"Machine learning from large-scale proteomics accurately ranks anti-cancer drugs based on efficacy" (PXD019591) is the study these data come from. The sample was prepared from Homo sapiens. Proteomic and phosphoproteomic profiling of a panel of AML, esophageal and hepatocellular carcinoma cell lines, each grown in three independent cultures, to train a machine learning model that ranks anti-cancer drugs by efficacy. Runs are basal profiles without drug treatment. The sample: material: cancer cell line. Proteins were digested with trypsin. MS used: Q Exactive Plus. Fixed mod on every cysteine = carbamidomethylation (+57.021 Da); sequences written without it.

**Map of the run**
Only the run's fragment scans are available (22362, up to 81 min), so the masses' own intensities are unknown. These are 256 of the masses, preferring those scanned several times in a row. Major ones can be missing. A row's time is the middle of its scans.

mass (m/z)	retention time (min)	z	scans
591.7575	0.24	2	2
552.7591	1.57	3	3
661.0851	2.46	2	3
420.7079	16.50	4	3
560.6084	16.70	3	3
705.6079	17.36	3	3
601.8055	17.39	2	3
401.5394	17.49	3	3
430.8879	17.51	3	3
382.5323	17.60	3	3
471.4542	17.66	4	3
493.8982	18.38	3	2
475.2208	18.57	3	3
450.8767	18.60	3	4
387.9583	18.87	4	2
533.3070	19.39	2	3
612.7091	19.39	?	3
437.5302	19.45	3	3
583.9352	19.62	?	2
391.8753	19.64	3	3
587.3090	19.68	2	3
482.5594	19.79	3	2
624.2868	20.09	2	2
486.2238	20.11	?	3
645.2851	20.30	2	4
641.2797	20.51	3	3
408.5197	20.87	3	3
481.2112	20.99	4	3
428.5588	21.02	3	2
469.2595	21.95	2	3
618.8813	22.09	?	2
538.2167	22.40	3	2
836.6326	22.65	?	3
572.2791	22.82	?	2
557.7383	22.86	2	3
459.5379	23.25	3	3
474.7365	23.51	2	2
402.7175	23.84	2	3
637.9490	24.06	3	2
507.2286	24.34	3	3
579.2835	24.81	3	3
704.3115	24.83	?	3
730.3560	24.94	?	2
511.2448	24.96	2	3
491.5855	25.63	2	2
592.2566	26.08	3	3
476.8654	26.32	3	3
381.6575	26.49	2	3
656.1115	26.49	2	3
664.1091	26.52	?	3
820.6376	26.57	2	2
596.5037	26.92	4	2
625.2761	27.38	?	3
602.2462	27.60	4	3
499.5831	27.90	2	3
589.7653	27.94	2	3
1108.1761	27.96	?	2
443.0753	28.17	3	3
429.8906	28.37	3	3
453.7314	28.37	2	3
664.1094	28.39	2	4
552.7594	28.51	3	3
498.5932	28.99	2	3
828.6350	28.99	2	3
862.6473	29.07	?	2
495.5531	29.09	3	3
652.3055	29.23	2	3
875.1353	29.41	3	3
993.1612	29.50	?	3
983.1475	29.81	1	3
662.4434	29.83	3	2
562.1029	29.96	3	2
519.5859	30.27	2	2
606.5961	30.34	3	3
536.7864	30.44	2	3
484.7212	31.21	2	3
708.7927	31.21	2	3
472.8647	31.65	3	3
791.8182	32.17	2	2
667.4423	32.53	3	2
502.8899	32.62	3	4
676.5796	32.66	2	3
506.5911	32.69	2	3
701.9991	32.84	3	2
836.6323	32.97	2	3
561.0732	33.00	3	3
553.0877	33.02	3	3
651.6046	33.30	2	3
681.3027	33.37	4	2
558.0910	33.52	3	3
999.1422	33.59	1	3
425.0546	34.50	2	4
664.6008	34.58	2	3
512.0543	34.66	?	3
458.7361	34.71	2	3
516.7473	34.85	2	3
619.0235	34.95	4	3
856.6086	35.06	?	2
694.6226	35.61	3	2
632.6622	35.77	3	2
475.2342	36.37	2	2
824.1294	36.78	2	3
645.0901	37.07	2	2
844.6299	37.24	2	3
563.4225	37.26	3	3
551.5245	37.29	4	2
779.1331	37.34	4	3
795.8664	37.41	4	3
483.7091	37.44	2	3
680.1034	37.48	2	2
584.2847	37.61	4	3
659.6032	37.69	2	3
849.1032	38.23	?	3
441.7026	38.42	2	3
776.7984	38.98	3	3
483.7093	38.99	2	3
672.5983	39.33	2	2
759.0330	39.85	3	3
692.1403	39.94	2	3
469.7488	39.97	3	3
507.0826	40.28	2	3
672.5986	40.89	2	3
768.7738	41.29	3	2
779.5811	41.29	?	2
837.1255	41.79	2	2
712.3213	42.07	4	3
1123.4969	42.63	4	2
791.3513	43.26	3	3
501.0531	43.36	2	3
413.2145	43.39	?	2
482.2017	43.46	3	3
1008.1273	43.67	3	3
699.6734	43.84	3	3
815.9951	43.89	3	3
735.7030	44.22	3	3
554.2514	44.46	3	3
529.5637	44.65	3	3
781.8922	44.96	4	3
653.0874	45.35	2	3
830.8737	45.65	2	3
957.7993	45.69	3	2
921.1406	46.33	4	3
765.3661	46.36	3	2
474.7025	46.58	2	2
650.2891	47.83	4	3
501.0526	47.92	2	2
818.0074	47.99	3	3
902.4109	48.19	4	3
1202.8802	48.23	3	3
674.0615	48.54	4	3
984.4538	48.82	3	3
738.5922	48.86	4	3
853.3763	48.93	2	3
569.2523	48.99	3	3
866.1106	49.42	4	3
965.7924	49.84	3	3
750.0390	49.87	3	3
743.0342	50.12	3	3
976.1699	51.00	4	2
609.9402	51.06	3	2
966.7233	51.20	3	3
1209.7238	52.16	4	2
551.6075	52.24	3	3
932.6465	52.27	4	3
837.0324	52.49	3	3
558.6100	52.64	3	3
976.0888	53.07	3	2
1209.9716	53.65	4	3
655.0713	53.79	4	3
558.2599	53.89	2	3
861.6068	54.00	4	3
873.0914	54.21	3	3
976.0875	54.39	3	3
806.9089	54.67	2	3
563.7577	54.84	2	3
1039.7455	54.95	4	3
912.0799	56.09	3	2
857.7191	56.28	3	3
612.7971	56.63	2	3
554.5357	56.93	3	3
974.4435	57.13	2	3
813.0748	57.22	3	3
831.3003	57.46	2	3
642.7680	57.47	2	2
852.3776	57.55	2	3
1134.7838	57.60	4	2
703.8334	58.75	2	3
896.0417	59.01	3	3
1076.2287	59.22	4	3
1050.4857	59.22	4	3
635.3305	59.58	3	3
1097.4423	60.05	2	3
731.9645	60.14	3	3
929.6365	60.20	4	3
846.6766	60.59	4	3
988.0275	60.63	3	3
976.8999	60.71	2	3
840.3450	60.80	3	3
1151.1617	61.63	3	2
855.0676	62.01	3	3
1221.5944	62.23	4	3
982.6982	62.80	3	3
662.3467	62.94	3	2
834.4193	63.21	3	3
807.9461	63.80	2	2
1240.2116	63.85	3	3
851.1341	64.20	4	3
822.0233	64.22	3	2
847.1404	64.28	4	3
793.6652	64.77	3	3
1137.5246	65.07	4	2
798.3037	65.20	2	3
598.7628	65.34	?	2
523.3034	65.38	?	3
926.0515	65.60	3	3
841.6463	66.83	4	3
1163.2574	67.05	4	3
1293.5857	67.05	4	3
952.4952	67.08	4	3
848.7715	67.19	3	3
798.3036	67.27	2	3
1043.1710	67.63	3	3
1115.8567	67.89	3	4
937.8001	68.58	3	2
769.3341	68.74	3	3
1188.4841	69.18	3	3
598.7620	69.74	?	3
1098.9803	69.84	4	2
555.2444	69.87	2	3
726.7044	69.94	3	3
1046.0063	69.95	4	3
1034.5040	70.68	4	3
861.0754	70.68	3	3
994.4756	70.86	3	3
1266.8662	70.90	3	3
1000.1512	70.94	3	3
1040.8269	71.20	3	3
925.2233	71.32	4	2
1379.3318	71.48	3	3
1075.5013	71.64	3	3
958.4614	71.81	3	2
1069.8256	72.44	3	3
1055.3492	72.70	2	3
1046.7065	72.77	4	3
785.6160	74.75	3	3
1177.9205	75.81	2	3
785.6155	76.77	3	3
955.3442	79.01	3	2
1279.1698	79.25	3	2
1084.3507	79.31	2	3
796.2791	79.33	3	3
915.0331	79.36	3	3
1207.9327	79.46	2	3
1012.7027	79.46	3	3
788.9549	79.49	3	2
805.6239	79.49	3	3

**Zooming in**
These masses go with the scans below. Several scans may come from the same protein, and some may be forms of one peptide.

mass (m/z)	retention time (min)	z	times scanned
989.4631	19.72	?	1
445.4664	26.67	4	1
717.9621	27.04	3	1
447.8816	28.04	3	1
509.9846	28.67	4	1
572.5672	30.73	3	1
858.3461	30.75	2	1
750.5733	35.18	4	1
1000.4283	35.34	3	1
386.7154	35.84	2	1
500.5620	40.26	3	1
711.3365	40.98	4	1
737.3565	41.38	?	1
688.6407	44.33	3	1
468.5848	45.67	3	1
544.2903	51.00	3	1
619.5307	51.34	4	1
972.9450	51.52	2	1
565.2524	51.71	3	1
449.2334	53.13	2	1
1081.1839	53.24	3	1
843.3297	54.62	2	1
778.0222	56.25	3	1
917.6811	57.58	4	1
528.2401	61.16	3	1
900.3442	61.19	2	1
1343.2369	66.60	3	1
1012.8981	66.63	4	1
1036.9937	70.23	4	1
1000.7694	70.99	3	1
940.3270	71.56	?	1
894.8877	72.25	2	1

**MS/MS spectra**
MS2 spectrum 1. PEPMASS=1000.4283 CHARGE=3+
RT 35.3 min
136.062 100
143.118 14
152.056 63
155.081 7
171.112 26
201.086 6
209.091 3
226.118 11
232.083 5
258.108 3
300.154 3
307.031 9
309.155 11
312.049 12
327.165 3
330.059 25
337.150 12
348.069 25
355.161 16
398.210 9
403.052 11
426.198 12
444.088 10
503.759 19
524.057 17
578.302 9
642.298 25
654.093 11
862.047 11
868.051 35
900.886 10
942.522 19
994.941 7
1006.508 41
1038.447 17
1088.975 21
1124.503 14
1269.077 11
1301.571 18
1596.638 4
Matched peaks:
| m/z | ion |
|---|---|
| 143.118 | a2 |
| 171.112 | b2 |
| 226.118 | PGA internal |
| 258.108 | GAE internal |
| 300.154 | b3 |
| 355.161 | AEPG internal |
| 398.210 | y3 |
| 426.198 | PGAEA internal |
| 503.759 | y9++ |
| 578.302 | y5-CH4SO |
| 642.298 | y5 |
| 900.886 | y17-H3PO4++ |
| 994.941 | y19-H3PO4++ |
| 1006.508 | y9 |
| 1038.447 | y20-H3PO4++ |
| 1088.975 | y21-H3PO4++ |
| 1124.503 | y22-H3PO4++ |
| 1301.571 | y26-H3PO4++ |
Candidate peptides:
  VAEPGAEATSSTGEESGS(ph)EHPPAVPM(ox)HNK (0.35)
  VAEPGAEATSSTGEES(ph)GSEHPPAVPM(ox)HNK (0.30)
  VAEPGAEATSS(ph)TGEESGSEHPPAVPM(ox)HNK (0.15)
  VAEPGAEATSST(ph)GEESGSEHPPAVPM(ox)HNK (0.05)

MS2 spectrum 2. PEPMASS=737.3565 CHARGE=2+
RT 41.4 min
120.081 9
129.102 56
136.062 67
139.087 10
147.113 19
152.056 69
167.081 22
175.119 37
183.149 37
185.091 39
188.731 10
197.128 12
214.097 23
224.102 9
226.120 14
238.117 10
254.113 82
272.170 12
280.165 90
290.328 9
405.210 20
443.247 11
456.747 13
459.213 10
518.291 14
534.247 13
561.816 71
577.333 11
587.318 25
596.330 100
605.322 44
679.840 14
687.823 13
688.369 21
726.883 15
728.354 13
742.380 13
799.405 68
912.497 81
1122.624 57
Matched peaks:
| m/z | ion |
|---|---|
| 129.102 | y1-H2O |
| 147.113 | y1 |
| 167.081 | b2-H2O |
| 185.091 | b2 |
| 254.113 | b3-H3PO4 |
| 405.210 | y4 |
| 456.747 | y9++ |
| 518.291 | y5 |
| 561.816 | y11++ |
| 577.333 | b6-H3PO4 |
| 587.318 | y6-H2O |
| 596.330 | y12-H3PO4++ |
| 605.322 | y6 |
| 688.369 | p-H3PO4++ |
| 728.354 | p-H2O++ |
| 742.380 | y7 |
| 799.405 | y8 |
| 912.497 | y9 |
| 1122.624 | y11 |
Candidate peptides:
  SPS(ph)PLLGHSLGNSK (0.98)

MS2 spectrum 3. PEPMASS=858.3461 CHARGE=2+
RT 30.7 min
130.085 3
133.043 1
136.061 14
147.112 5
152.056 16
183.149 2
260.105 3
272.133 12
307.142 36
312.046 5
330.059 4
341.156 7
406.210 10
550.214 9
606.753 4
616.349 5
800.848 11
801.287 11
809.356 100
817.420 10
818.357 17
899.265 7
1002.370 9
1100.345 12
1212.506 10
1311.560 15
Matched peaks:
| m/z | ion |
|---|---|
| 130.085 | y1-NH3 |
| 133.043 | imm C(cam) |
| 147.112 | y1 |
| 260.105 | VC internal |
| 272.133 | b2 |
| 307.142 | y2 |
| 341.156 | b3-H3PO4 |
| 406.210 | y3 |
| 550.214 | b11-H3PO4++ |
| 606.753 | b12-H3PO4++ |
| 616.349 | y5 |
| 801.287 | b7-H3PO4 |
| 809.356 | p-H3PO4++ |
| 817.420 | y8 |
| 899.265 | b7 |
| 1002.370 | b10-H3PO4 |
| 1100.345 | b10 |
| 1212.506 | b12-H3PO4 |
| 1311.560 | b13-H3PO4 |
Candidate peptides:
  RDS(ph)CQGDSGGPLVCK (0.99)

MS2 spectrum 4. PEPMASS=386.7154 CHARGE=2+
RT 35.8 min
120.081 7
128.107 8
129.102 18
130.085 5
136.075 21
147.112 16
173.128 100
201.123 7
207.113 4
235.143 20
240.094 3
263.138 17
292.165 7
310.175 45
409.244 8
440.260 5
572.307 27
Matched peaks: no assignments
Candidate peptides: no reliable match

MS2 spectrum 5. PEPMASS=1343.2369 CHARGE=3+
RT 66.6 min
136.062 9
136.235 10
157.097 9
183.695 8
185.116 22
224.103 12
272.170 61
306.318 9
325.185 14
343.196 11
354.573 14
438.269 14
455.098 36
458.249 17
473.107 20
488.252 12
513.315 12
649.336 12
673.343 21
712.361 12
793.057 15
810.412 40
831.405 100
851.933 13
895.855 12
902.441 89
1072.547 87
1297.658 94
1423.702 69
Matched peaks:
| m/z | ion |
|---|---|
| 157.097 | VG internal |
| 272.170 | y2 |
| 325.185 | b4-H2O |
| 343.196 | b4 |
| 438.269 | b5-H2O |
| 458.249 | y3 |
| 649.336 | y12++ |
| 673.343 | y5 |
| 810.412 | y16-H3PO4++ |
| 831.405 | y7 |
| 902.441 | y8 |
| 1072.547 | y10 |
| 1297.658 | y12 |
| 1423.702 | y14-H3PO4 |
Candidate peptides:
  ALASIYS(ph)PDHS(ph)SNNFSSSPSTPVGS(ph)PQGLAGTSQWPR (0.70)
  ALASIY(ph)S(ph)PDHSSNNFSSSPSTPVGS(ph)PQGLAGTSQWPR (0.15)

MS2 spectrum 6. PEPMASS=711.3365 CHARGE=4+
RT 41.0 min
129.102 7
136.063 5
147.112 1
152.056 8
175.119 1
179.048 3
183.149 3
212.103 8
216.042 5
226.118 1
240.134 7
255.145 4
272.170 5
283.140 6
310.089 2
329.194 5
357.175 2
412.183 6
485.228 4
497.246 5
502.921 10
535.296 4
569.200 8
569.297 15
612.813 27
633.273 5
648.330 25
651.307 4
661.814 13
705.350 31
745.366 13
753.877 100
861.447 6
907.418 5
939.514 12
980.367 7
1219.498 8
Matched peaks:
| m/z | ion |
|---|---|
| 175.119 | y1 |
| 212.103 | PN internal |
| 216.042 | imm Y(ph) |
| 226.118 | PQ internal |
| 240.134 | b2-H2O |
| 283.140 | PNA internal |
| 329.194 | y3 |
| 412.183 | PAQD internal |
| 502.921 | y16+++ |
| 569.200 | DPLY(ph) internal |
| 569.297 | y12++ |
| 612.813 | y13++ |
| 648.330 | y14++ |
| 651.307 | b6-H2O |
| 705.350 | y15++ |
| 745.366 | y16-NH3++ |
| 753.877 | y16++ |
| 861.447 | b8-H2O |
| 1219.498 | b10-H2O |
Candidate peptides:
  EKPAQDPLY(ph)DVPNASGGQAGGPQRPGR (0.90)

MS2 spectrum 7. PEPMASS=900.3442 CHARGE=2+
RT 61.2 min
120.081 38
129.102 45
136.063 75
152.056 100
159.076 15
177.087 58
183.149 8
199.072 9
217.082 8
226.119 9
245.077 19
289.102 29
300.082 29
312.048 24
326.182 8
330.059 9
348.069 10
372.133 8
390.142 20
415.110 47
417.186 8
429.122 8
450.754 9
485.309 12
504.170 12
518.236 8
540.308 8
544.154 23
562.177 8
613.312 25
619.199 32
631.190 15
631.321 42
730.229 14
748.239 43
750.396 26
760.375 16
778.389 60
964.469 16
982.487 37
Matched peaks:
| m/z | ion |
|---|---|
| 120.081 | imm F |
| 159.076 | y2-H2O |
| 177.087 | y2 |
| 372.133 | CQT-H2O internal |
| 390.142 | CQT internal |
| 417.186 | b3 |
| 518.236 | b4 |
| 613.312 | b5-H2O |
| 631.321 | b5 |
| 750.396 | a6 |
| 760.375 | b6-H2O |
| 778.389 | b6 |
| 964.469 | b8-H2O |
| 982.487 | b8 |
Candidate peptides:
  KCQTLFGFDS(ph)DDESA (0.90)

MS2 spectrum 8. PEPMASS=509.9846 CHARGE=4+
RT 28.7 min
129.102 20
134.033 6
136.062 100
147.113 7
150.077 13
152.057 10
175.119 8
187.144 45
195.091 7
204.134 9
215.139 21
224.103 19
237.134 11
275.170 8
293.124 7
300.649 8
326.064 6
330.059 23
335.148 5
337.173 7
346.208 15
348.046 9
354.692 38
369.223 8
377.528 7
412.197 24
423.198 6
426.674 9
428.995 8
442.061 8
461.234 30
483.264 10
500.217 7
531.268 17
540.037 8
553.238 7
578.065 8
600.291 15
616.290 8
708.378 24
Matched peaks:
| m/z | ion |
|---|---|
| 129.102 | y1-H2O |
| 147.113 | y1 |
| 187.144 | a2 |
| 204.134 | y2 |
| 215.139 | b2 |
| 275.170 | y3 |
| 346.208 | y4 |
| 354.692 | y7++ |
| 377.528 | y11+++ |
| 423.198 | DGHI internal |
| 483.264 | y5 |
| 616.290 | b12-H3PO4++ |
| 708.378 | y7 |
Candidate peptides:
  TLVHSSS(ph)DGHIDPQHAAGK (0.30)
  TLVHS(ph)SSDGHIDPQHAAGK (0.30)
  TLVHSS(ph)SDGHIDPQHAAGK (0.30)

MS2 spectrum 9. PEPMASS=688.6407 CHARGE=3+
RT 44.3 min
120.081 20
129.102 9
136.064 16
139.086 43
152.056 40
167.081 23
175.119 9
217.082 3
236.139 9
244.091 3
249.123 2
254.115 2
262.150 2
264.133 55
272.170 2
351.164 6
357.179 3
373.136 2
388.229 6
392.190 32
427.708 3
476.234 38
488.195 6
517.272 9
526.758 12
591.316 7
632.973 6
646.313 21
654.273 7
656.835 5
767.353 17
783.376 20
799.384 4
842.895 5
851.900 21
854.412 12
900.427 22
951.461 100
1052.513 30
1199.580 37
Matched peaks:
| m/z | ion |
|---|---|
| 120.081 | imm F |
| 167.081 | b2-H3PO4 |
| 175.119 | y1 |
| 217.082 | SE internal |
| 244.091 | EN internal |
| 249.123 | FT internal |
| 264.133 | b3-H3PO4 |
| 351.164 | b4-H3PO4 |
| 373.136 | EEN internal |
| 388.229 | y3 |
| 392.190 | y6++ |
| 427.708 | y7++ |
| 476.234 | y8++ |
| 488.195 | PSSSE internal |
| 517.272 | y4 |
| 526.758 | y9++ |
| 632.973 | y17+++ |
| 646.313 | y5 |
| 654.273 | b7-H3PO4 |
| 656.835 | y11++ |
| 767.353 | b8-H3PO4 |
| 783.376 | y6 |
| 799.384 | y14-H2O++ |
| 842.895 | y15-H2O++ |
| 851.900 | y15++ |
| 854.412 | y7 |
| 900.427 | y16++ |
| 951.461 | y8 |
| 1052.513 | y9 |
| 1199.580 | y10 |
Candidate peptides:
  S(ph)PPSSSEIFTPAHEENVR (0.98)

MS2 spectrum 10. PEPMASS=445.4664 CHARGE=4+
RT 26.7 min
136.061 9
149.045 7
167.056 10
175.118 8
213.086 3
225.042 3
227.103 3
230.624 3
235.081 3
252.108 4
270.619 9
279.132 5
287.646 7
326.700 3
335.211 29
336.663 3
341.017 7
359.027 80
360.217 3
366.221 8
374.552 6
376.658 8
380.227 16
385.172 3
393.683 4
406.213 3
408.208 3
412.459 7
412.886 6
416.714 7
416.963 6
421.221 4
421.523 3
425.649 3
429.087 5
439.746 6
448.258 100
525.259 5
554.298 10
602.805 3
Matched peaks:
| m/z | ion |
|---|---|
| 175.118 | y1 |
| 213.086 | PD internal |
| 227.103 | PE internal |
| 235.081 | b2-NH3 |
| 252.108 | b2 |
| 287.646 | b5-H3PO4++ |
| 326.700 | y5-NH3++ |
| 335.211 | y5++ |
| 393.683 | b7-H3PO4++ |
| 408.208 | b3 |
| 439.746 | y7-NH3++ |
| 448.258 | y7++ |
| 554.298 | y9++ |
Candidate peptides:
  NHRPS(ph)PDPEQRPLR (0.90)

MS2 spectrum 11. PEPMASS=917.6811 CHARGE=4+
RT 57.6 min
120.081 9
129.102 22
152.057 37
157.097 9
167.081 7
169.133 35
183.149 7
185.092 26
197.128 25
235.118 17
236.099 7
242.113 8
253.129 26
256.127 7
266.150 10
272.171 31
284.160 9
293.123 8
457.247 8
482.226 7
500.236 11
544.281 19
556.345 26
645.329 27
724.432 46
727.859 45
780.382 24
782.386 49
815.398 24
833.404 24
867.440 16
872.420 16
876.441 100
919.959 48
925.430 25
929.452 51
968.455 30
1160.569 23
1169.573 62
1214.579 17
Matched peaks:
| m/z | ion |
|---|---|
| 120.081 | imm F |
| 157.097 | PS-CO internal |
| 167.081 | PS-H2O internal |
| 169.133 | PV-CO internal |
| 185.092 | PS internal |
| 197.128 | PV internal |
| 242.113 | GPS internal |
| 256.127 | SAP internal |
| 266.150 | PVS-H2O internal |
| 272.171 | y2 |
| 284.160 | PVS internal |
| 457.247 | y4 |
| 500.236 | PVSTD internal |
| 544.281 | y5 |
| 645.329 | y6 |
| 727.859 | y14-H3PO4++ |
| 782.386 | y7 |
| 815.398 | b9-H2O |
| 833.404 | b9 |
| 872.420 | b10-H2O |
| 876.441 | y17-H3PO4++ |
| 919.959 | y18-H3PO4++ |
| 925.430 | y17++ |
| 929.452 | y8 |
| 1169.573 | y23-H3PO4++ |
| 1214.579 | b14-H2O |
Candidate peptides:
  AGSAGQTFLGPSSAPVSTDSPSLGGS(ph)QTLFHTSGQPR (0.60)
  AGSAGQTFLGPSSAPVSTDSPSLGGSQT(ph)LFHTSGQPR (0.25)

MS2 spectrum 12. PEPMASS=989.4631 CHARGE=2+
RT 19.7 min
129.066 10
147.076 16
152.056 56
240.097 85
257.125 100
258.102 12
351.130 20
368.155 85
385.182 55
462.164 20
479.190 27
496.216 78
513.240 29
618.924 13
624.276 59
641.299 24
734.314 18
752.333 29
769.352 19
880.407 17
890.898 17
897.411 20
Matched peaks:
| m/z | ion |
|---|---|
| 240.097 | b2-NH3 |
| 257.125 | b2 |
| 368.155 | b3-NH3 |
| 385.182 | b3 |
| 496.216 | b4-NH3 |
| 513.240 | b4 |
| 624.276 | b5-NH3 |
| 641.299 | b5 |
| 752.333 | b6-NH3 |
| 769.352 | b6 |
Candidate peptides:
  QQQQQQGEDGSPQAHRR (0.90)

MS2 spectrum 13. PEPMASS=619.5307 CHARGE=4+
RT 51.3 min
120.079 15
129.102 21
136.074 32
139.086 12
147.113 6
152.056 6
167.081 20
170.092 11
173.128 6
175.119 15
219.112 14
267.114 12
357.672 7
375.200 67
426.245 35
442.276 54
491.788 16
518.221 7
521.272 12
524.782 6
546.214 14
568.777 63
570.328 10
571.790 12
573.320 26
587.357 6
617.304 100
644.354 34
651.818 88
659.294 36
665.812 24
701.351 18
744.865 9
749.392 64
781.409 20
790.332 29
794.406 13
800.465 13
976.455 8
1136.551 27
Matched peaks:
| m/z | ion |
|---|---|
| 136.074 | imm Y |
| 175.119 | y1 |
| 267.114 | a2 |
| 442.276 | y4 |
| 518.221 | a4 |
| 546.214 | b4 |
| 568.777 | y10++ |
| 573.320 | y5 |
| 617.304 | y11++ |
| 644.354 | y6 |
| 651.818 | y12-H3PO4++ |
| 659.294 | b5 |
| 701.351 | y13-H3PO4++ |
| 744.865 | y14-H3PO4++ |
| 781.409 | y7 |
| 790.332 | b6 |
| 794.406 | y15-H3PO4++ |
| 1136.551 | y10 |
Candidate peptides:
  YMNHIMVSVS(ph)PPEEHAMPIGR (0.98)

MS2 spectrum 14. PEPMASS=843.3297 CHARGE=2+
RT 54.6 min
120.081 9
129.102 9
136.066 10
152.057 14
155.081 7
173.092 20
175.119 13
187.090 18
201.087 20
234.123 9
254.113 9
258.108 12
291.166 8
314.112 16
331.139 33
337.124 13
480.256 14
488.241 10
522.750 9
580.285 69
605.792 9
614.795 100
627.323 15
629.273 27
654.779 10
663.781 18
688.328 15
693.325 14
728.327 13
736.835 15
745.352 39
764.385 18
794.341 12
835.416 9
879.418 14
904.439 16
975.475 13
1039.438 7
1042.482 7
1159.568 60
Matched peaks:
| m/z | ion |
|---|---|
| 120.081 | imm F |
| 175.119 | y1 |
| 234.123 | a2 |
| 331.139 | b3-H3PO4 |
| 480.256 | y4 |
| 488.241 | y9-H3PO4++ |
| 580.285 | y11-H3PO4++ |
| 627.323 | y5 |
| 629.273 | y11++ |
| 663.781 | y12-H3PO4++ |
| 764.385 | y6 |
| 794.341 | p-H3PO4++ |
| 835.416 | y7 |
| 904.439 | y8-H3PO4 |
| 975.475 | y9-H3PO4 |
| 1159.568 | y11-H3PO4 |
Candidate peptides:
  NFS(ph)PSAS(ph)AHFSFAR (0.99)

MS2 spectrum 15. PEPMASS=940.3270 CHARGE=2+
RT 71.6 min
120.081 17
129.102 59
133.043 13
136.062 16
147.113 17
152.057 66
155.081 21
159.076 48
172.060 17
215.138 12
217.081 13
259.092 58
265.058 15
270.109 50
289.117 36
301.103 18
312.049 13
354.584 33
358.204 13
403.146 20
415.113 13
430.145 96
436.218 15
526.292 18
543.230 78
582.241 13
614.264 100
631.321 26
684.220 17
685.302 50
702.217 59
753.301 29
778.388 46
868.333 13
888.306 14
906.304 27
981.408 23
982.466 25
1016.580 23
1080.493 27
Against scan 7, the neutral mass is about 79.97 Da heavier. The peaks in common include scan 7's b5, b6 and b8.
Matched peaks:
| m/z | ion |
|---|---|
| 120.081 | imm F |
| 133.043 | imm C(cam) |
| 159.076 | y2-H3PO4 |
| 403.146 | y4-H3PO4 |
| 631.321 | b5 |
| 778.388 | b6 |
| 982.466 | b8 |
| 1080.493 | b9-NH3 |
Candidate peptides:
  KCQTLFGFDS(ph)DDES(ph)A (0.90)

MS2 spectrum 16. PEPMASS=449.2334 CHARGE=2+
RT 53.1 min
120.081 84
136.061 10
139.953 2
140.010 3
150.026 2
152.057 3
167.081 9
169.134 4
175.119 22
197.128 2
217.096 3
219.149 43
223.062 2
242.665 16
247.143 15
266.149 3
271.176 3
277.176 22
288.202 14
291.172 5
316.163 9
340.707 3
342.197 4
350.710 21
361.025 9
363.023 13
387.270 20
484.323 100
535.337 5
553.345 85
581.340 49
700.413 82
Matched peaks:
| m/z | ion |
|---|---|
| 120.081 | imm F |
| 169.134 | PV-CO internal |
| 175.119 | y1 |
| 197.128 | PV internal |
| 219.149 | a2 |
| 242.665 | y4++ |
| 247.143 | b2 |
| 271.176 | y2-NH3 |
| 277.176 | y5-H3PO4++ |
| 288.202 | y2 |
| 316.163 | b3-H3PO4 |
| 350.710 | y6-H3PO4++ |
| 387.270 | y3 |
| 484.323 | y4 |
| 553.345 | y5-H3PO4 |
| 700.413 | y6-H3PO4 |
Candidate peptides:
  VFS(ph)PVIR (0.99)

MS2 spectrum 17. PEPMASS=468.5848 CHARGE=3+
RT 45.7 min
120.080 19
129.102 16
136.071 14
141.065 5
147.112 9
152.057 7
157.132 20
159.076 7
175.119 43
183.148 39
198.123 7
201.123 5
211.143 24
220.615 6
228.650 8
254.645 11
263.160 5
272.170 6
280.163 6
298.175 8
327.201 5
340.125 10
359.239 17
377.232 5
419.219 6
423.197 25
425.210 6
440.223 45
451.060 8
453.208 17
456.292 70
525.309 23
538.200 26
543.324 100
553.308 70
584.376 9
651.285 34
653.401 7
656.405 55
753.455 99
Matched peaks:
| m/z | ion |
|---|---|
| 175.119 | y1 |
| 183.148 | IP-CO internal |
| 198.123 | b2-H3PO4 |
| 201.123 | LS internal |
| 211.143 | IP internal |
| 220.615 | b5-H3PO4++ |
| 228.650 | y4++ |
| 263.160 | y5-H2O++ |
| 280.163 | PLS-H2O internal |
| 298.175 | PLS internal |
| 359.239 | y3 |
| 377.232 | y7++ |
| 440.223 | b5-H3PO4 |
| 456.292 | y4 |
| 525.309 | y5-H2O |
| 538.200 | b5 |
| 543.324 | y5 |
| 553.308 | b6-H3PO4 |
| 651.285 | b6 |
| 656.405 | y6 |
| 753.455 | y7 |
Candidate peptides:
  KS(ph)AGNIPLSPLAR (0.99)

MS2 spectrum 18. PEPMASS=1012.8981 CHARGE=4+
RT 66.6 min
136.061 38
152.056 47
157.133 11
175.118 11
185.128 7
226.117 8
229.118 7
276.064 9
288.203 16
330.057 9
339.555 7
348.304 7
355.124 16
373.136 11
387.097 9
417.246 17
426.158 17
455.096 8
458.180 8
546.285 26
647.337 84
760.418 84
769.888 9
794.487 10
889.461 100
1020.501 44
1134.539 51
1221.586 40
Matched peaks:
| m/z | ion |
|---|---|
| 157.133 | AL-CO internal |
| 175.118 | y1 |
| 185.128 | AL internal |
| 229.118 | EV internal |
| 276.064 | CD internal |
| 288.203 | y2 |
| 355.124 | b3-H2O |
| 373.136 | b3 |
| 417.246 | y3 |
| 426.158 | b4-H2O |
| 546.285 | y4 |
| 647.337 | y5 |
| 760.418 | y6 |
| 889.461 | y7 |
| 1020.501 | y8 |
| 1134.539 | y9 |
| 1221.586 | y10 |
Candidate peptides:
  EDQALS(ph)KEEEMETES(ph)DAEVECDLSNMEITEELR (0.45)
  EDQALS(ph)KEEEMET(ph)ESDAEVECDLSNMEITEELR (0.25)
  EDQALSKEEEMET(ph)ES(ph)DAEVECDLSNMEITEELR (0.15)

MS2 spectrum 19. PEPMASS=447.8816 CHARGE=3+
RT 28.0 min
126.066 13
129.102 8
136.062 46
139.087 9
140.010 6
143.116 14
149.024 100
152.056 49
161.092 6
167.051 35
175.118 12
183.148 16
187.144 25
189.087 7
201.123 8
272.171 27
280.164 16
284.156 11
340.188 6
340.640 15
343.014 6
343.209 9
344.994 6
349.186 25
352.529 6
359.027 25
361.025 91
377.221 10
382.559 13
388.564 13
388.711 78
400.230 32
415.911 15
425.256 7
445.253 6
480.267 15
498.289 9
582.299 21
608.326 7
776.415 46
Matched peaks:
| m/z | ion |
|---|---|
| 161.092 | a2 |
| 175.118 | y1 |
| 189.087 | b2 |
| 272.171 | y2 |
| 340.188 | y6++ |
| 343.209 | y3 |
| 388.711 | y7++ |
| 445.253 | y8++ |
| 480.267 | y4 |
| 608.326 | y5 |
| 776.415 | y7 |
Candidate peptides:
  TSS(ph)PIPAQHAPR (0.85)
  TS(ph)SPIPAQHAPR (0.05)

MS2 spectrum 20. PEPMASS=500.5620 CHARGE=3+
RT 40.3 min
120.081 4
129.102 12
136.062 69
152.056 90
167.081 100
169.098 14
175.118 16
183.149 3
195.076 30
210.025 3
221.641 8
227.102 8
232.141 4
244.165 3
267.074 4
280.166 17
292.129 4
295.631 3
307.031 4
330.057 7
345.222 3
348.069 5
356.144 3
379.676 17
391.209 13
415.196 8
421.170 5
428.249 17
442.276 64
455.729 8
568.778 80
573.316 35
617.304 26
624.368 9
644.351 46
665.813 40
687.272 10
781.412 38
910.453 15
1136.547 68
Against scan 13, this peptide measures about 975.43 Da lighter. Recurring here: that scan's y1, y4, y5, y6, y7, y10, y10++ and y11++.
Matched peaks:
| m/z | ion |
|---|---|
| 169.098 | b2-H3PO4 |
| 175.118 | y1 |
| 221.641 | y4++ |
| 227.102 | PE internal |
| 232.141 | y2 |
| 267.074 | b2 |
| 345.222 | y3 |
| 356.144 | PEE internal |
| 379.676 | b7-H3PO4++ |
| 391.209 | y7++ |
| 415.196 | b8-H3PO4++ |
| 442.276 | y4 |
| 455.729 | y8++ |
| 568.778 | y10++ |
| 573.316 | y5 |
| 617.304 | y11++ |
| 644.351 | y6 |
| 781.412 | y7 |
| 910.453 | y8 |
| 1136.547 | y10 |
Candidate peptides:
  VS(ph)PPEEHAMPIGR (0.99)

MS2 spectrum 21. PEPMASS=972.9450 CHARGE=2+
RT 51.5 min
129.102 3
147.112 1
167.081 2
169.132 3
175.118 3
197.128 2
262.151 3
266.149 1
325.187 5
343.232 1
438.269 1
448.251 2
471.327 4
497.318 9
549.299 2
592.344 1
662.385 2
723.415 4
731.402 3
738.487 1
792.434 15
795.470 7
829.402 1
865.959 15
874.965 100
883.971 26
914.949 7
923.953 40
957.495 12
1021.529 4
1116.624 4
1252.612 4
Matched peaks:
| m/z | ion |
|---|---|
| 175.118 | y1 |
| 262.151 | y2 |
| 448.251 | y4 |
| 497.318 | b5 |
| 549.299 | y5 |
| 662.385 | y6 |
| 723.415 | b7 |
| 731.402 | y7-H3PO4 |
| 792.434 | b8-H3PO4 |
| 923.953 | p-H3PO4++ |
| 957.495 | y9-H3PO4 |
Candidate peptides:
  LGGLRPES(ph)PES(ph)LTSVSR (0.98)

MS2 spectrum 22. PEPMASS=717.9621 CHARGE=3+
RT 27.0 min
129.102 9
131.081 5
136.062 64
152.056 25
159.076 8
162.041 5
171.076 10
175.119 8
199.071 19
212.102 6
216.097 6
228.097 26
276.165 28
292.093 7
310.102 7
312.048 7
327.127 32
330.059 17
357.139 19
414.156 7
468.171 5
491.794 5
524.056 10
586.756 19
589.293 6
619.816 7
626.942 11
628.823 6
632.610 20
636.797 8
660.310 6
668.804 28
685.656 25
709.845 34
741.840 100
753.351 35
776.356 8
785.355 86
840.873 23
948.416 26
Matched peaks:
| m/z | ion |
|---|---|
| 131.081 | a2 |
| 159.076 | b2 |
| 175.119 | y1 |
| 212.102 | PN internal |
| 216.097 | QS internal |
| 228.097 | b3-H3PO4 |
| 276.165 | y2 |
| 357.139 | b4-H3PO4 |
| 586.756 | y10++ |
| 589.293 | y5-CH4SO |
| 741.840 | y13++ |
| 753.351 | y14-CH4SO++ |
| 776.356 | y14-H2O++ |
| 785.355 | y14++ |
| 840.873 | y15-NH3++ |
| 948.416 | y8 |
Candidate peptides:
  SAS(ph)EQSPNVSHSAHM(ox)TETR (0.80)
  SASEQS(ph)PNVSHSAHM(ox)TETR (0.10)

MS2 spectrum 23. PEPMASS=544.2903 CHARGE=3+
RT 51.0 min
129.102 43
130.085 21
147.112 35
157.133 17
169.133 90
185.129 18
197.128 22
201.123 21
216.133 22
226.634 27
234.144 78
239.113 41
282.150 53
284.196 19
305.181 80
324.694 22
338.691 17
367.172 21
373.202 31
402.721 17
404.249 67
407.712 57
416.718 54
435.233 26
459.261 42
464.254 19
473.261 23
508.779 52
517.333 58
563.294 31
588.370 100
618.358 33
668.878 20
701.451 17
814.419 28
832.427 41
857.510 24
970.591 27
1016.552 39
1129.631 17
Matched peaks:
| m/z | ion |
|---|---|
| 129.102 | y1-H2O |
| 130.085 | y1-NH3 |
| 147.112 | y1 |
| 157.133 | LA-CO internal |
| 169.133 | a2 |
| 185.129 | LA internal |
| 197.128 | b2 |
| 201.123 | VT internal |
| 216.133 | y2-H2O |
| 234.144 | y2 |
| 239.113 | TH internal |
| 282.150 | b5++ |
| 284.196 | ALV internal |
| 305.181 | y3 |
| 338.691 | b6++ |
| 367.172 | THQ internal |
| 373.202 | b7-H3PO4++ |
| 404.249 | y4 |
| 416.718 | b8-H3PO4++ |
| 435.233 | b4 |
| 473.261 | b9-H3PO4++ |
| 508.779 | b10-H3PO4++ |
| 517.333 | y5 |
| 563.294 | b5 |
| 588.370 | y6 |
| 618.358 | y12-H3PO4++ |
| 668.878 | y13-H3PO4++ |
| 701.451 | y7 |
| 832.427 | b8-H3PO4 |
| 857.510 | y9-H3PO4 |
| 970.591 | y10-H3PO4 |
| 1016.552 | b10-H3PO4 |
| 1129.631 | b11-H3PO4 |
Candidate peptides:
  PVTHQLS(ph)SLALVASK (0.90)
  PVTHQLSS(ph)LALVASK (0.10)

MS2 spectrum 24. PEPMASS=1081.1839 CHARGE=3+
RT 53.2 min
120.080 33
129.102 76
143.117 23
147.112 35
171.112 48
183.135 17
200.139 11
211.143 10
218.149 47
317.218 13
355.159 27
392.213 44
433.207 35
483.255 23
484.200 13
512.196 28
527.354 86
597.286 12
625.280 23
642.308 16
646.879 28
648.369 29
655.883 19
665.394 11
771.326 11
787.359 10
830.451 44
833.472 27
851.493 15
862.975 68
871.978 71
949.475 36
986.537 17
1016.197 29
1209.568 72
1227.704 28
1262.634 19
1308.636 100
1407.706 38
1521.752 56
Matched peaks:
| m/z | ion |
|---|---|
| 120.080 | imm F |
| 129.102 | y1-H2O |
| 143.117 | a2 |
| 147.112 | y1 |
| 171.112 | b2 |
| 200.139 | y2-H2O |
| 218.149 | y2 |
| 317.218 | y3 |
| 355.159 | PEQ internal |
| 433.207 | b4 |
| 483.255 | PEQK internal |
| 527.354 | y5 |
| 787.359 | b7 |
| 851.493 | y9-H3PO4 |
| 871.978 | b16-H3PO4++ |
| 949.475 | y9 |
Candidate peptides:
  VAFDPEQKPLHGVLKT(ph)PTSS(ph)PASS(ph)PLVAK (0.50)
  VAFDPEQKPLHGVLKT(ph)PTS(ph)SPASS(ph)PLVAK (0.10)
  VAFDPEQKPLHGVLKT(ph)PTSS(ph)PAS(ph)SPLVAK (0.10)
  VAFDPEQKPLHGVLKT(ph)PT(ph)SSPASS(ph)PLVAK (0.05)

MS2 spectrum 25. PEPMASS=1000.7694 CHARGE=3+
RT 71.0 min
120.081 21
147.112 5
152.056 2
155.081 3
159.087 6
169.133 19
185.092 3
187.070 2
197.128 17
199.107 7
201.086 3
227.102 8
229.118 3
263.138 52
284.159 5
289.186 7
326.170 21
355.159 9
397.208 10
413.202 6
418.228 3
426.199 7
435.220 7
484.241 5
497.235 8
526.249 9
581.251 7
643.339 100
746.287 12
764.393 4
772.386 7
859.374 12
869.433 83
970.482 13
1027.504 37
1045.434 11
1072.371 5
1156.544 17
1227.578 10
Matched peaks:
| m/z | ion |
|---|---|
| 120.081 | imm F |
| 147.112 | y1 |
| 155.081 | PG internal |
| 169.133 | PV-CO internal |
| 185.092 | SP internal |
| 187.070 | DA internal |
| 197.128 | PV internal |
| 199.107 | TP internal |
| 201.086 | EA internal |
| 227.102 | PE internal |
| 229.118 | ID internal |
| 284.159 | SPV internal |
| 289.186 | y3 |
| 326.170 | PVE internal |
| 355.159 | EPGA internal |
| 397.208 | PVEA internal |
| 413.202 | SPVE internal |
| 418.228 | y4 |
| 426.199 | PGAEA internal |
| 435.220 | y9++ |
| 497.235 | PGAEAA internal |
| 526.249 | PVEAE internal |
| 581.251 | PEPGAE internal |
| 643.339 | y7 |
| 746.287 | b6-H3PO4 |
| 772.386 | y8 |
| 859.374 | b7-H3PO4 |
| 869.433 | y9 |
| 970.482 | y10 |
| 1027.504 | y11 |
| 1045.434 | b9-H3PO4 |
| 1072.371 | b8 |
| 1156.544 | y12 |
| 1227.578 | y13 |
Candidate peptides:
  WNS(ph)NDFIDAFASPVEAEGTPEPGAEAAK (0.98)

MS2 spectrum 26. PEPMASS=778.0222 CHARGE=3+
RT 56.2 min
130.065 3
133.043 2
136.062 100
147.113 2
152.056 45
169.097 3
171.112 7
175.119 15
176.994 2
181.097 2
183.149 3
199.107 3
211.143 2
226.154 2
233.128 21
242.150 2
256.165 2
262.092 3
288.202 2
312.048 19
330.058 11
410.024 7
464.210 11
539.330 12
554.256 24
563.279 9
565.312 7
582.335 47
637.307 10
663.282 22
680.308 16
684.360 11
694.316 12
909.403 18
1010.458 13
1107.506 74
Matched peaks:
| m/z | ion |
|---|---|
| 175.119 | y1 |
| 242.150 | b2 |
| 464.210 | y4 |
| 554.256 | y10++ |
| 563.279 | y5 |
| 694.316 | y6 |
| 909.403 | y8 |
| 1010.458 | y9 |
| 1107.506 | y10 |
Candidate peptides:
  QLSSTS(ph)PLAPYPTSQMVSSDR (0.55)
  QLSS(ph)TSPLAPYPTSQMVSSDR (0.10)
  QLS(ph)STSPLAPYPTSQMVSSDR (0.10)
  QLSST(ph)SPLAPYPTSQMVSSDR (0.10)

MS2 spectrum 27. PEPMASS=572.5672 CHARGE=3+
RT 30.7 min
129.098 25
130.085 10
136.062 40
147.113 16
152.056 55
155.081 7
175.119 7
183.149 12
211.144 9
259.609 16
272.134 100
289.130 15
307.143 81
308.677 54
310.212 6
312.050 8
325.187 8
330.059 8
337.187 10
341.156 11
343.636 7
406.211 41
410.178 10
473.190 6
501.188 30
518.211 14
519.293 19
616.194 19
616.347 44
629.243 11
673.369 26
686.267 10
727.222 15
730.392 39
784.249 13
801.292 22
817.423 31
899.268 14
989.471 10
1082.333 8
Same neutral mass as scan 3, at another charge and at about the same time. Shared peaks include scan 3's b2, b7, y1, y2, y3, y5 and y8.
Matched peaks:
| m/z | ion |
|---|---|
| 130.085 | y1-NH3 |
| 147.113 | y1 |
| 155.081 | GP internal |
| 183.149 | PL-CO internal |
| 211.144 | PL internal |
| 272.134 | b2 |
| 289.130 | y2-H2O |
| 307.143 | y2 |
| 308.677 | y5++ |
| 310.212 | PLV internal |
| 325.187 | GGPL internal |
| 337.187 | y6++ |
| 341.156 | b3-H3PO4 |
| 343.636 | b6-H3PO4++ |
| 406.211 | y3 |
| 501.188 | b4-H3PO4 |
| 519.293 | y4 |
| 616.347 | y5 |
| 629.243 | b5-H3PO4 |
| 673.369 | y6 |
| 686.267 | b6-H3PO4 |
| 727.222 | b5 |
| 730.392 | y7 |
| 784.249 | b6 |
| 801.292 | b7-H3PO4 |
| 817.423 | y8 |
| 899.268 | b7 |
| 989.471 | y10 |
| 1082.333 | b10-H2O |
Candidate peptides:
  RDS(ph)CQGDSGGPLVCK (0.99)

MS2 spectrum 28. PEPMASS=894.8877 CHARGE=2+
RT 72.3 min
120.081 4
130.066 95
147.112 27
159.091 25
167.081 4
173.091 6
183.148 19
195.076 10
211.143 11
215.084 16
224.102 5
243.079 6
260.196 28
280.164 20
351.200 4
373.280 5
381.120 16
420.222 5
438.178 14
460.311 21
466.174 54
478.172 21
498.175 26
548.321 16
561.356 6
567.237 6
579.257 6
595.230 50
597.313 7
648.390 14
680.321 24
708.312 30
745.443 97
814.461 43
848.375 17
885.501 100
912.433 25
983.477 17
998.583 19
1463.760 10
Matched peaks: no assignments
Candidate peptides: unidentified

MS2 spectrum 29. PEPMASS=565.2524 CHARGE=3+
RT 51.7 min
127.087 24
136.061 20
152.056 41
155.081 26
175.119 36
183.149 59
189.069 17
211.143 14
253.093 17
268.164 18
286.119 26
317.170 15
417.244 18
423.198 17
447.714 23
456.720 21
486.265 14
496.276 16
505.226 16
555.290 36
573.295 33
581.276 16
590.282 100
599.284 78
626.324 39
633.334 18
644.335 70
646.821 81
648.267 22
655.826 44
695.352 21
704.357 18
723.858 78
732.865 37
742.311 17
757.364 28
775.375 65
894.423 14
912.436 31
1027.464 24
Matched peaks:
| m/z | ion |
|---|---|
| 127.087 | GP-CO internal |
| 155.081 | GP internal |
| 175.119 | y1 |
| 183.149 | PL-CO internal |
| 189.069 | b2 |
| 211.143 | PL internal |
| 253.093 | DH internal |
| 268.164 | GPL internal |
| 286.119 | b3 |
| 417.244 | y3 |
| 423.198 | GLDH internal |
| 456.720 | y8-H3PO4++ |
| 486.265 | y4-H3PO4 |
| 496.276 | PLGLD internal |
| 573.295 | y5-H3PO4 |
| 599.284 | y11-H3PO4++ |
| 633.334 | PLGLDH internal |
| 644.335 | y6-H3PO4 |
| 648.267 | y11++ |
| 655.826 | y12-H3PO4++ |
| 704.357 | y13-H3PO4++ |
| 732.865 | y14-H3PO4++ |
| 742.311 | y6 |
| 775.375 | y7-H3PO4 |
| 912.436 | y8-H3PO4 |
| 1027.464 | y9-H3PO4 |
Candidate peptides:
  MGPLGLDHMASS(ph)IER (0.90)
  MGPLGLDHMAS(ph)SIER (0.05)

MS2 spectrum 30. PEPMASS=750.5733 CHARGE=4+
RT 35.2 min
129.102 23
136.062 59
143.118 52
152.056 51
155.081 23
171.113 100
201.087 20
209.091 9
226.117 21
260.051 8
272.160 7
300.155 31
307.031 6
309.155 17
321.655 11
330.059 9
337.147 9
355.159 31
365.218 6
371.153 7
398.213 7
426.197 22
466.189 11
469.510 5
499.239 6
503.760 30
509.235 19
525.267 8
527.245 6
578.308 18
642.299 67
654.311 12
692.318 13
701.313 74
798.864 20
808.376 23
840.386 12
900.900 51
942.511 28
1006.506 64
Matched peaks:
| m/z | ion |
|---|---|
| 129.102 | y1-H2O |
| 143.118 | a2 |
| 155.081 | PG internal |
| 171.113 | b2 |
| 201.087 | AE internal |
| 226.117 | PGA internal |
| 272.160 | a3 |
| 300.155 | b3 |
| 321.655 | y5++ |
| 355.159 | AEPG internal |
| 365.218 | PPAV internal |
| 398.213 | y3 |
| 426.197 | PGAEA internal |
| 503.760 | y9++ |
| 525.267 | b6 |
| 527.245 | PGAEAT internal |
| 642.299 | y5 |
| 654.311 | b7 |
| 808.376 | b9-H2O |
| 900.900 | y17-H3PO4++ |
| 942.511 | y9-CH4SO |
| 1006.506 | y9 |
Candidate peptides:
  VAEPGAEATSSTGEES(ph)GSEHPPAVPM(ox)HNK (0.45)
  VAEPGAEATSSTGEESGS(ph)EHPPAVPM(ox)HNK (0.35)

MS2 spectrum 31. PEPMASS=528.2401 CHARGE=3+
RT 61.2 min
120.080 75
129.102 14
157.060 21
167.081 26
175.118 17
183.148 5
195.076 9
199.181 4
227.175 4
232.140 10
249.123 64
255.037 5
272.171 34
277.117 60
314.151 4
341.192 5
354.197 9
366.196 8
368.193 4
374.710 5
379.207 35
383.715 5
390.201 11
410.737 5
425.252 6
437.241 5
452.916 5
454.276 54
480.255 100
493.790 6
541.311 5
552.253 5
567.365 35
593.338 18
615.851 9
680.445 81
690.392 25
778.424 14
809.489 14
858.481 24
Matched peaks:
| m/z | ion |
|---|---|
| 120.080 | imm F |
| 157.060 | b2-H3PO4 |
| 175.118 | y1 |
| 232.140 | y2 |
| 249.123 | TF internal |
| 255.037 | b2 |
| 379.207 | y3 |
| 480.255 | y4 |
| 493.790 | y9-H3PO4++ |
| 593.338 | y5 |
| 615.851 | y11-H3PO4++ |
| 690.392 | y6 |
| 858.481 | y8-H3PO4 |
Candidate peptides:
  SS(ph)PFKVS(ph)PLTFGR (0.80)
  S(ph)SPFKVS(ph)PLTFGR (0.15)

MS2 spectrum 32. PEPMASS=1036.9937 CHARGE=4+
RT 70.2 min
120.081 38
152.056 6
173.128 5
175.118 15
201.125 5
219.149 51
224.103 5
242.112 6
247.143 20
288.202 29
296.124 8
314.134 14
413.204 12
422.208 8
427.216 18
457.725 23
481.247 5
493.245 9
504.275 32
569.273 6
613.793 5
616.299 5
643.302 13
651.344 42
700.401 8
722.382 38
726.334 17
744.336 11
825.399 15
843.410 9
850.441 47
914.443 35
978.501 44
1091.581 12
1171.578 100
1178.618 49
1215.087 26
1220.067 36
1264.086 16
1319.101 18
Matched peaks:
| m/z | ion |
|---|---|
| 120.081 | imm F |
| 173.128 | TV-CO internal |
| 175.118 | y1 |
| 201.125 | TV internal |
| 219.149 | a2 |
| 224.103 | SPG-H2O internal |
| 242.112 | SPG internal |
| 247.143 | b2 |
| 288.202 | y2 |
| 296.124 | PSE-H2O internal |
| 314.134 | PSE internal |
| 427.216 | PSEI internal |
| 504.275 | y4 |
| 643.302 | y17+++ |
| 651.344 | y5 |
| 722.382 | y6 |
| 850.441 | y7 |
| 978.501 | y8 |
| 1091.581 | y9 |
| 1171.578 | y22-H3PO4++ |
| 1178.618 | y10 |
| 1215.087 | y23-H3PO4++ |
| 1264.086 | y23++ |
| 1319.101 | y24-H2O++ |
Candidate peptides:
  VFPSEITDTVAASTAQSPGMNLSHSAS(ph)SLSLQQAFSELR (0.25)
  VFPSEITDTVAASTAQSPGMNLSHS(ph)ASSLSLQQAFSELR (0.25)
  VFPSEITDTVAASTAQSPGMNLS(ph)HSASSLSLQQAFSELR (0.20)
  VFPSEITDTVAASTAQSPGMNLSHSASS(ph)LSLQQAFSELR (0.15)

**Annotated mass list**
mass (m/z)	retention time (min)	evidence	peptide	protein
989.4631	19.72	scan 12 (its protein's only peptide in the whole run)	QQQQQQGEDGSPQAHRR	AR (rests on one peptide)
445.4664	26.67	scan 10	NHRPS(ph)PDPEQRPLR	ETV6
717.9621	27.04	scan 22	SAS(ph)EQSPNVSHSAHM(ox)TETR (site uncertain)	HIVEP3
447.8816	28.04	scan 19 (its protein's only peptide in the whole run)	TSS(ph)PIPAQHAPR (site uncertain)	RNF31 (rests on one peptide)
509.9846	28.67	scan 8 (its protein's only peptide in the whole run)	TLVHSSS(ph)DGHIDPQHAAGK (site uncertain)	TAB3 (rests on one peptide)
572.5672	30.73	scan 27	RDS(ph)CQGDSGGPLVCK	TPSB2 (or a close relative)
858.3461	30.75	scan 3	RDS(ph)CQGDSGGPLVCK	TPSB2 (or a close relative)
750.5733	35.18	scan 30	VAEPGAEATSSTGEES(ph)GSEHPPAVPM(ox)HNK (only a guess)	RRP1B, if the peptide is right
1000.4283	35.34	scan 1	VAEPGAEATSSTGEESGS(ph)EHPPAVPM(ox)HNK (site uncertain)	RRP1B
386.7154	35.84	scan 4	unassigned	-
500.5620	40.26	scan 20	VS(ph)PPEEHAMPIGR	ETV6
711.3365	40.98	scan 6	EKPAQDPLY(ph)DVPNASGGQAGGPQRPGR	RIN1
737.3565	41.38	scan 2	SPS(ph)PLLGHSLGNSK	MAST4
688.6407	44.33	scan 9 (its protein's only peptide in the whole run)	S(ph)PPSSSEIFTPAHEENVR	MCRIP1 (rests on one peptide)
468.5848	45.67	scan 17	KS(ph)AGNIPLSPLAR	MAST4
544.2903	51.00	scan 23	PVTHQLS(ph)SLALVASK (site uncertain)	GMIP
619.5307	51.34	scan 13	YMNHIMVSVS(ph)PPEEHAMPIGR	ETV6
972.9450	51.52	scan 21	LGGLRPES(ph)PES(ph)LTSVSR	CCDC86
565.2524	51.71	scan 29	MGPLGLDHMASS(ph)IER (site uncertain)	HNRNPM
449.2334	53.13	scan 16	VFS(ph)PVIR	CIC
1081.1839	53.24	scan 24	VAFDPEQKPLHGVLKT(ph)PTSS(ph)PASS(ph)PLVAK (uncertain)	RRP1B, if the peptide is right
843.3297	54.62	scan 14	NFS(ph)PSAS(ph)AHFSFAR	MAST4
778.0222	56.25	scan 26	QLSSTS(ph)PLAPYPTSQMVSSDR (site uncertain)	CRTC3
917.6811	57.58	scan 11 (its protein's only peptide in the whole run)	AGSAGQTFLGPSSAPVSTDSPSLGGS(ph)QTLFHTSGQPR (site uncertain)	MAML1 (rests on one peptide)
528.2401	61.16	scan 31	SS(ph)PFKVS(ph)PLTFGR (site uncertain)	CAVIN2
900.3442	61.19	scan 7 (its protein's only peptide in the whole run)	KCQTLFGFDS(ph)DDESA	ZNF654 (rests on one peptide)
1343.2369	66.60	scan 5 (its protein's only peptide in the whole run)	ALASIYS(ph)PDHS(ph)SNNFSSSPSTPVGS(ph)PQGLAGTSQWPR (site uncertain)	TCF3 (rests on one peptide)
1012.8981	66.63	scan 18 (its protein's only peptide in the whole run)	EDQALS(ph)KEEEMETES(ph)DAEVECDLSNMEITEELR (site uncertain)	GEMIN8 (rests on one peptide)
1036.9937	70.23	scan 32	VFPSEITDTVAASTAQSPGMNLSHSAS(ph)SLSLQQAFSELR (site uncertain)	WNK1
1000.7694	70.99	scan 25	WNS(ph)NDFIDAFASPVEAEGTPEPGAEAAK	PITPNM1
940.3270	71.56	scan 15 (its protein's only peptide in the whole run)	KCQTLFGFDS(ph)DDES(ph)A	ZNF654 (rests on one peptide)
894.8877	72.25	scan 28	unassigned	-

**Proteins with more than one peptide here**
- Scans 2, 14 and 17: 3 peptides of Microtubule-associated serine/threonine-protein kinase 4 (MAST4, O15021). These scans cover residues 264-277, 1369-1381 and 1395-1408 of its 2623 residues.
- Scans 10, 13 and 20: 3 peptides of Transcription factor ETV6 (ETV6, P41212). These scans cover residues 189-202 and 314-334 of its 452 residues.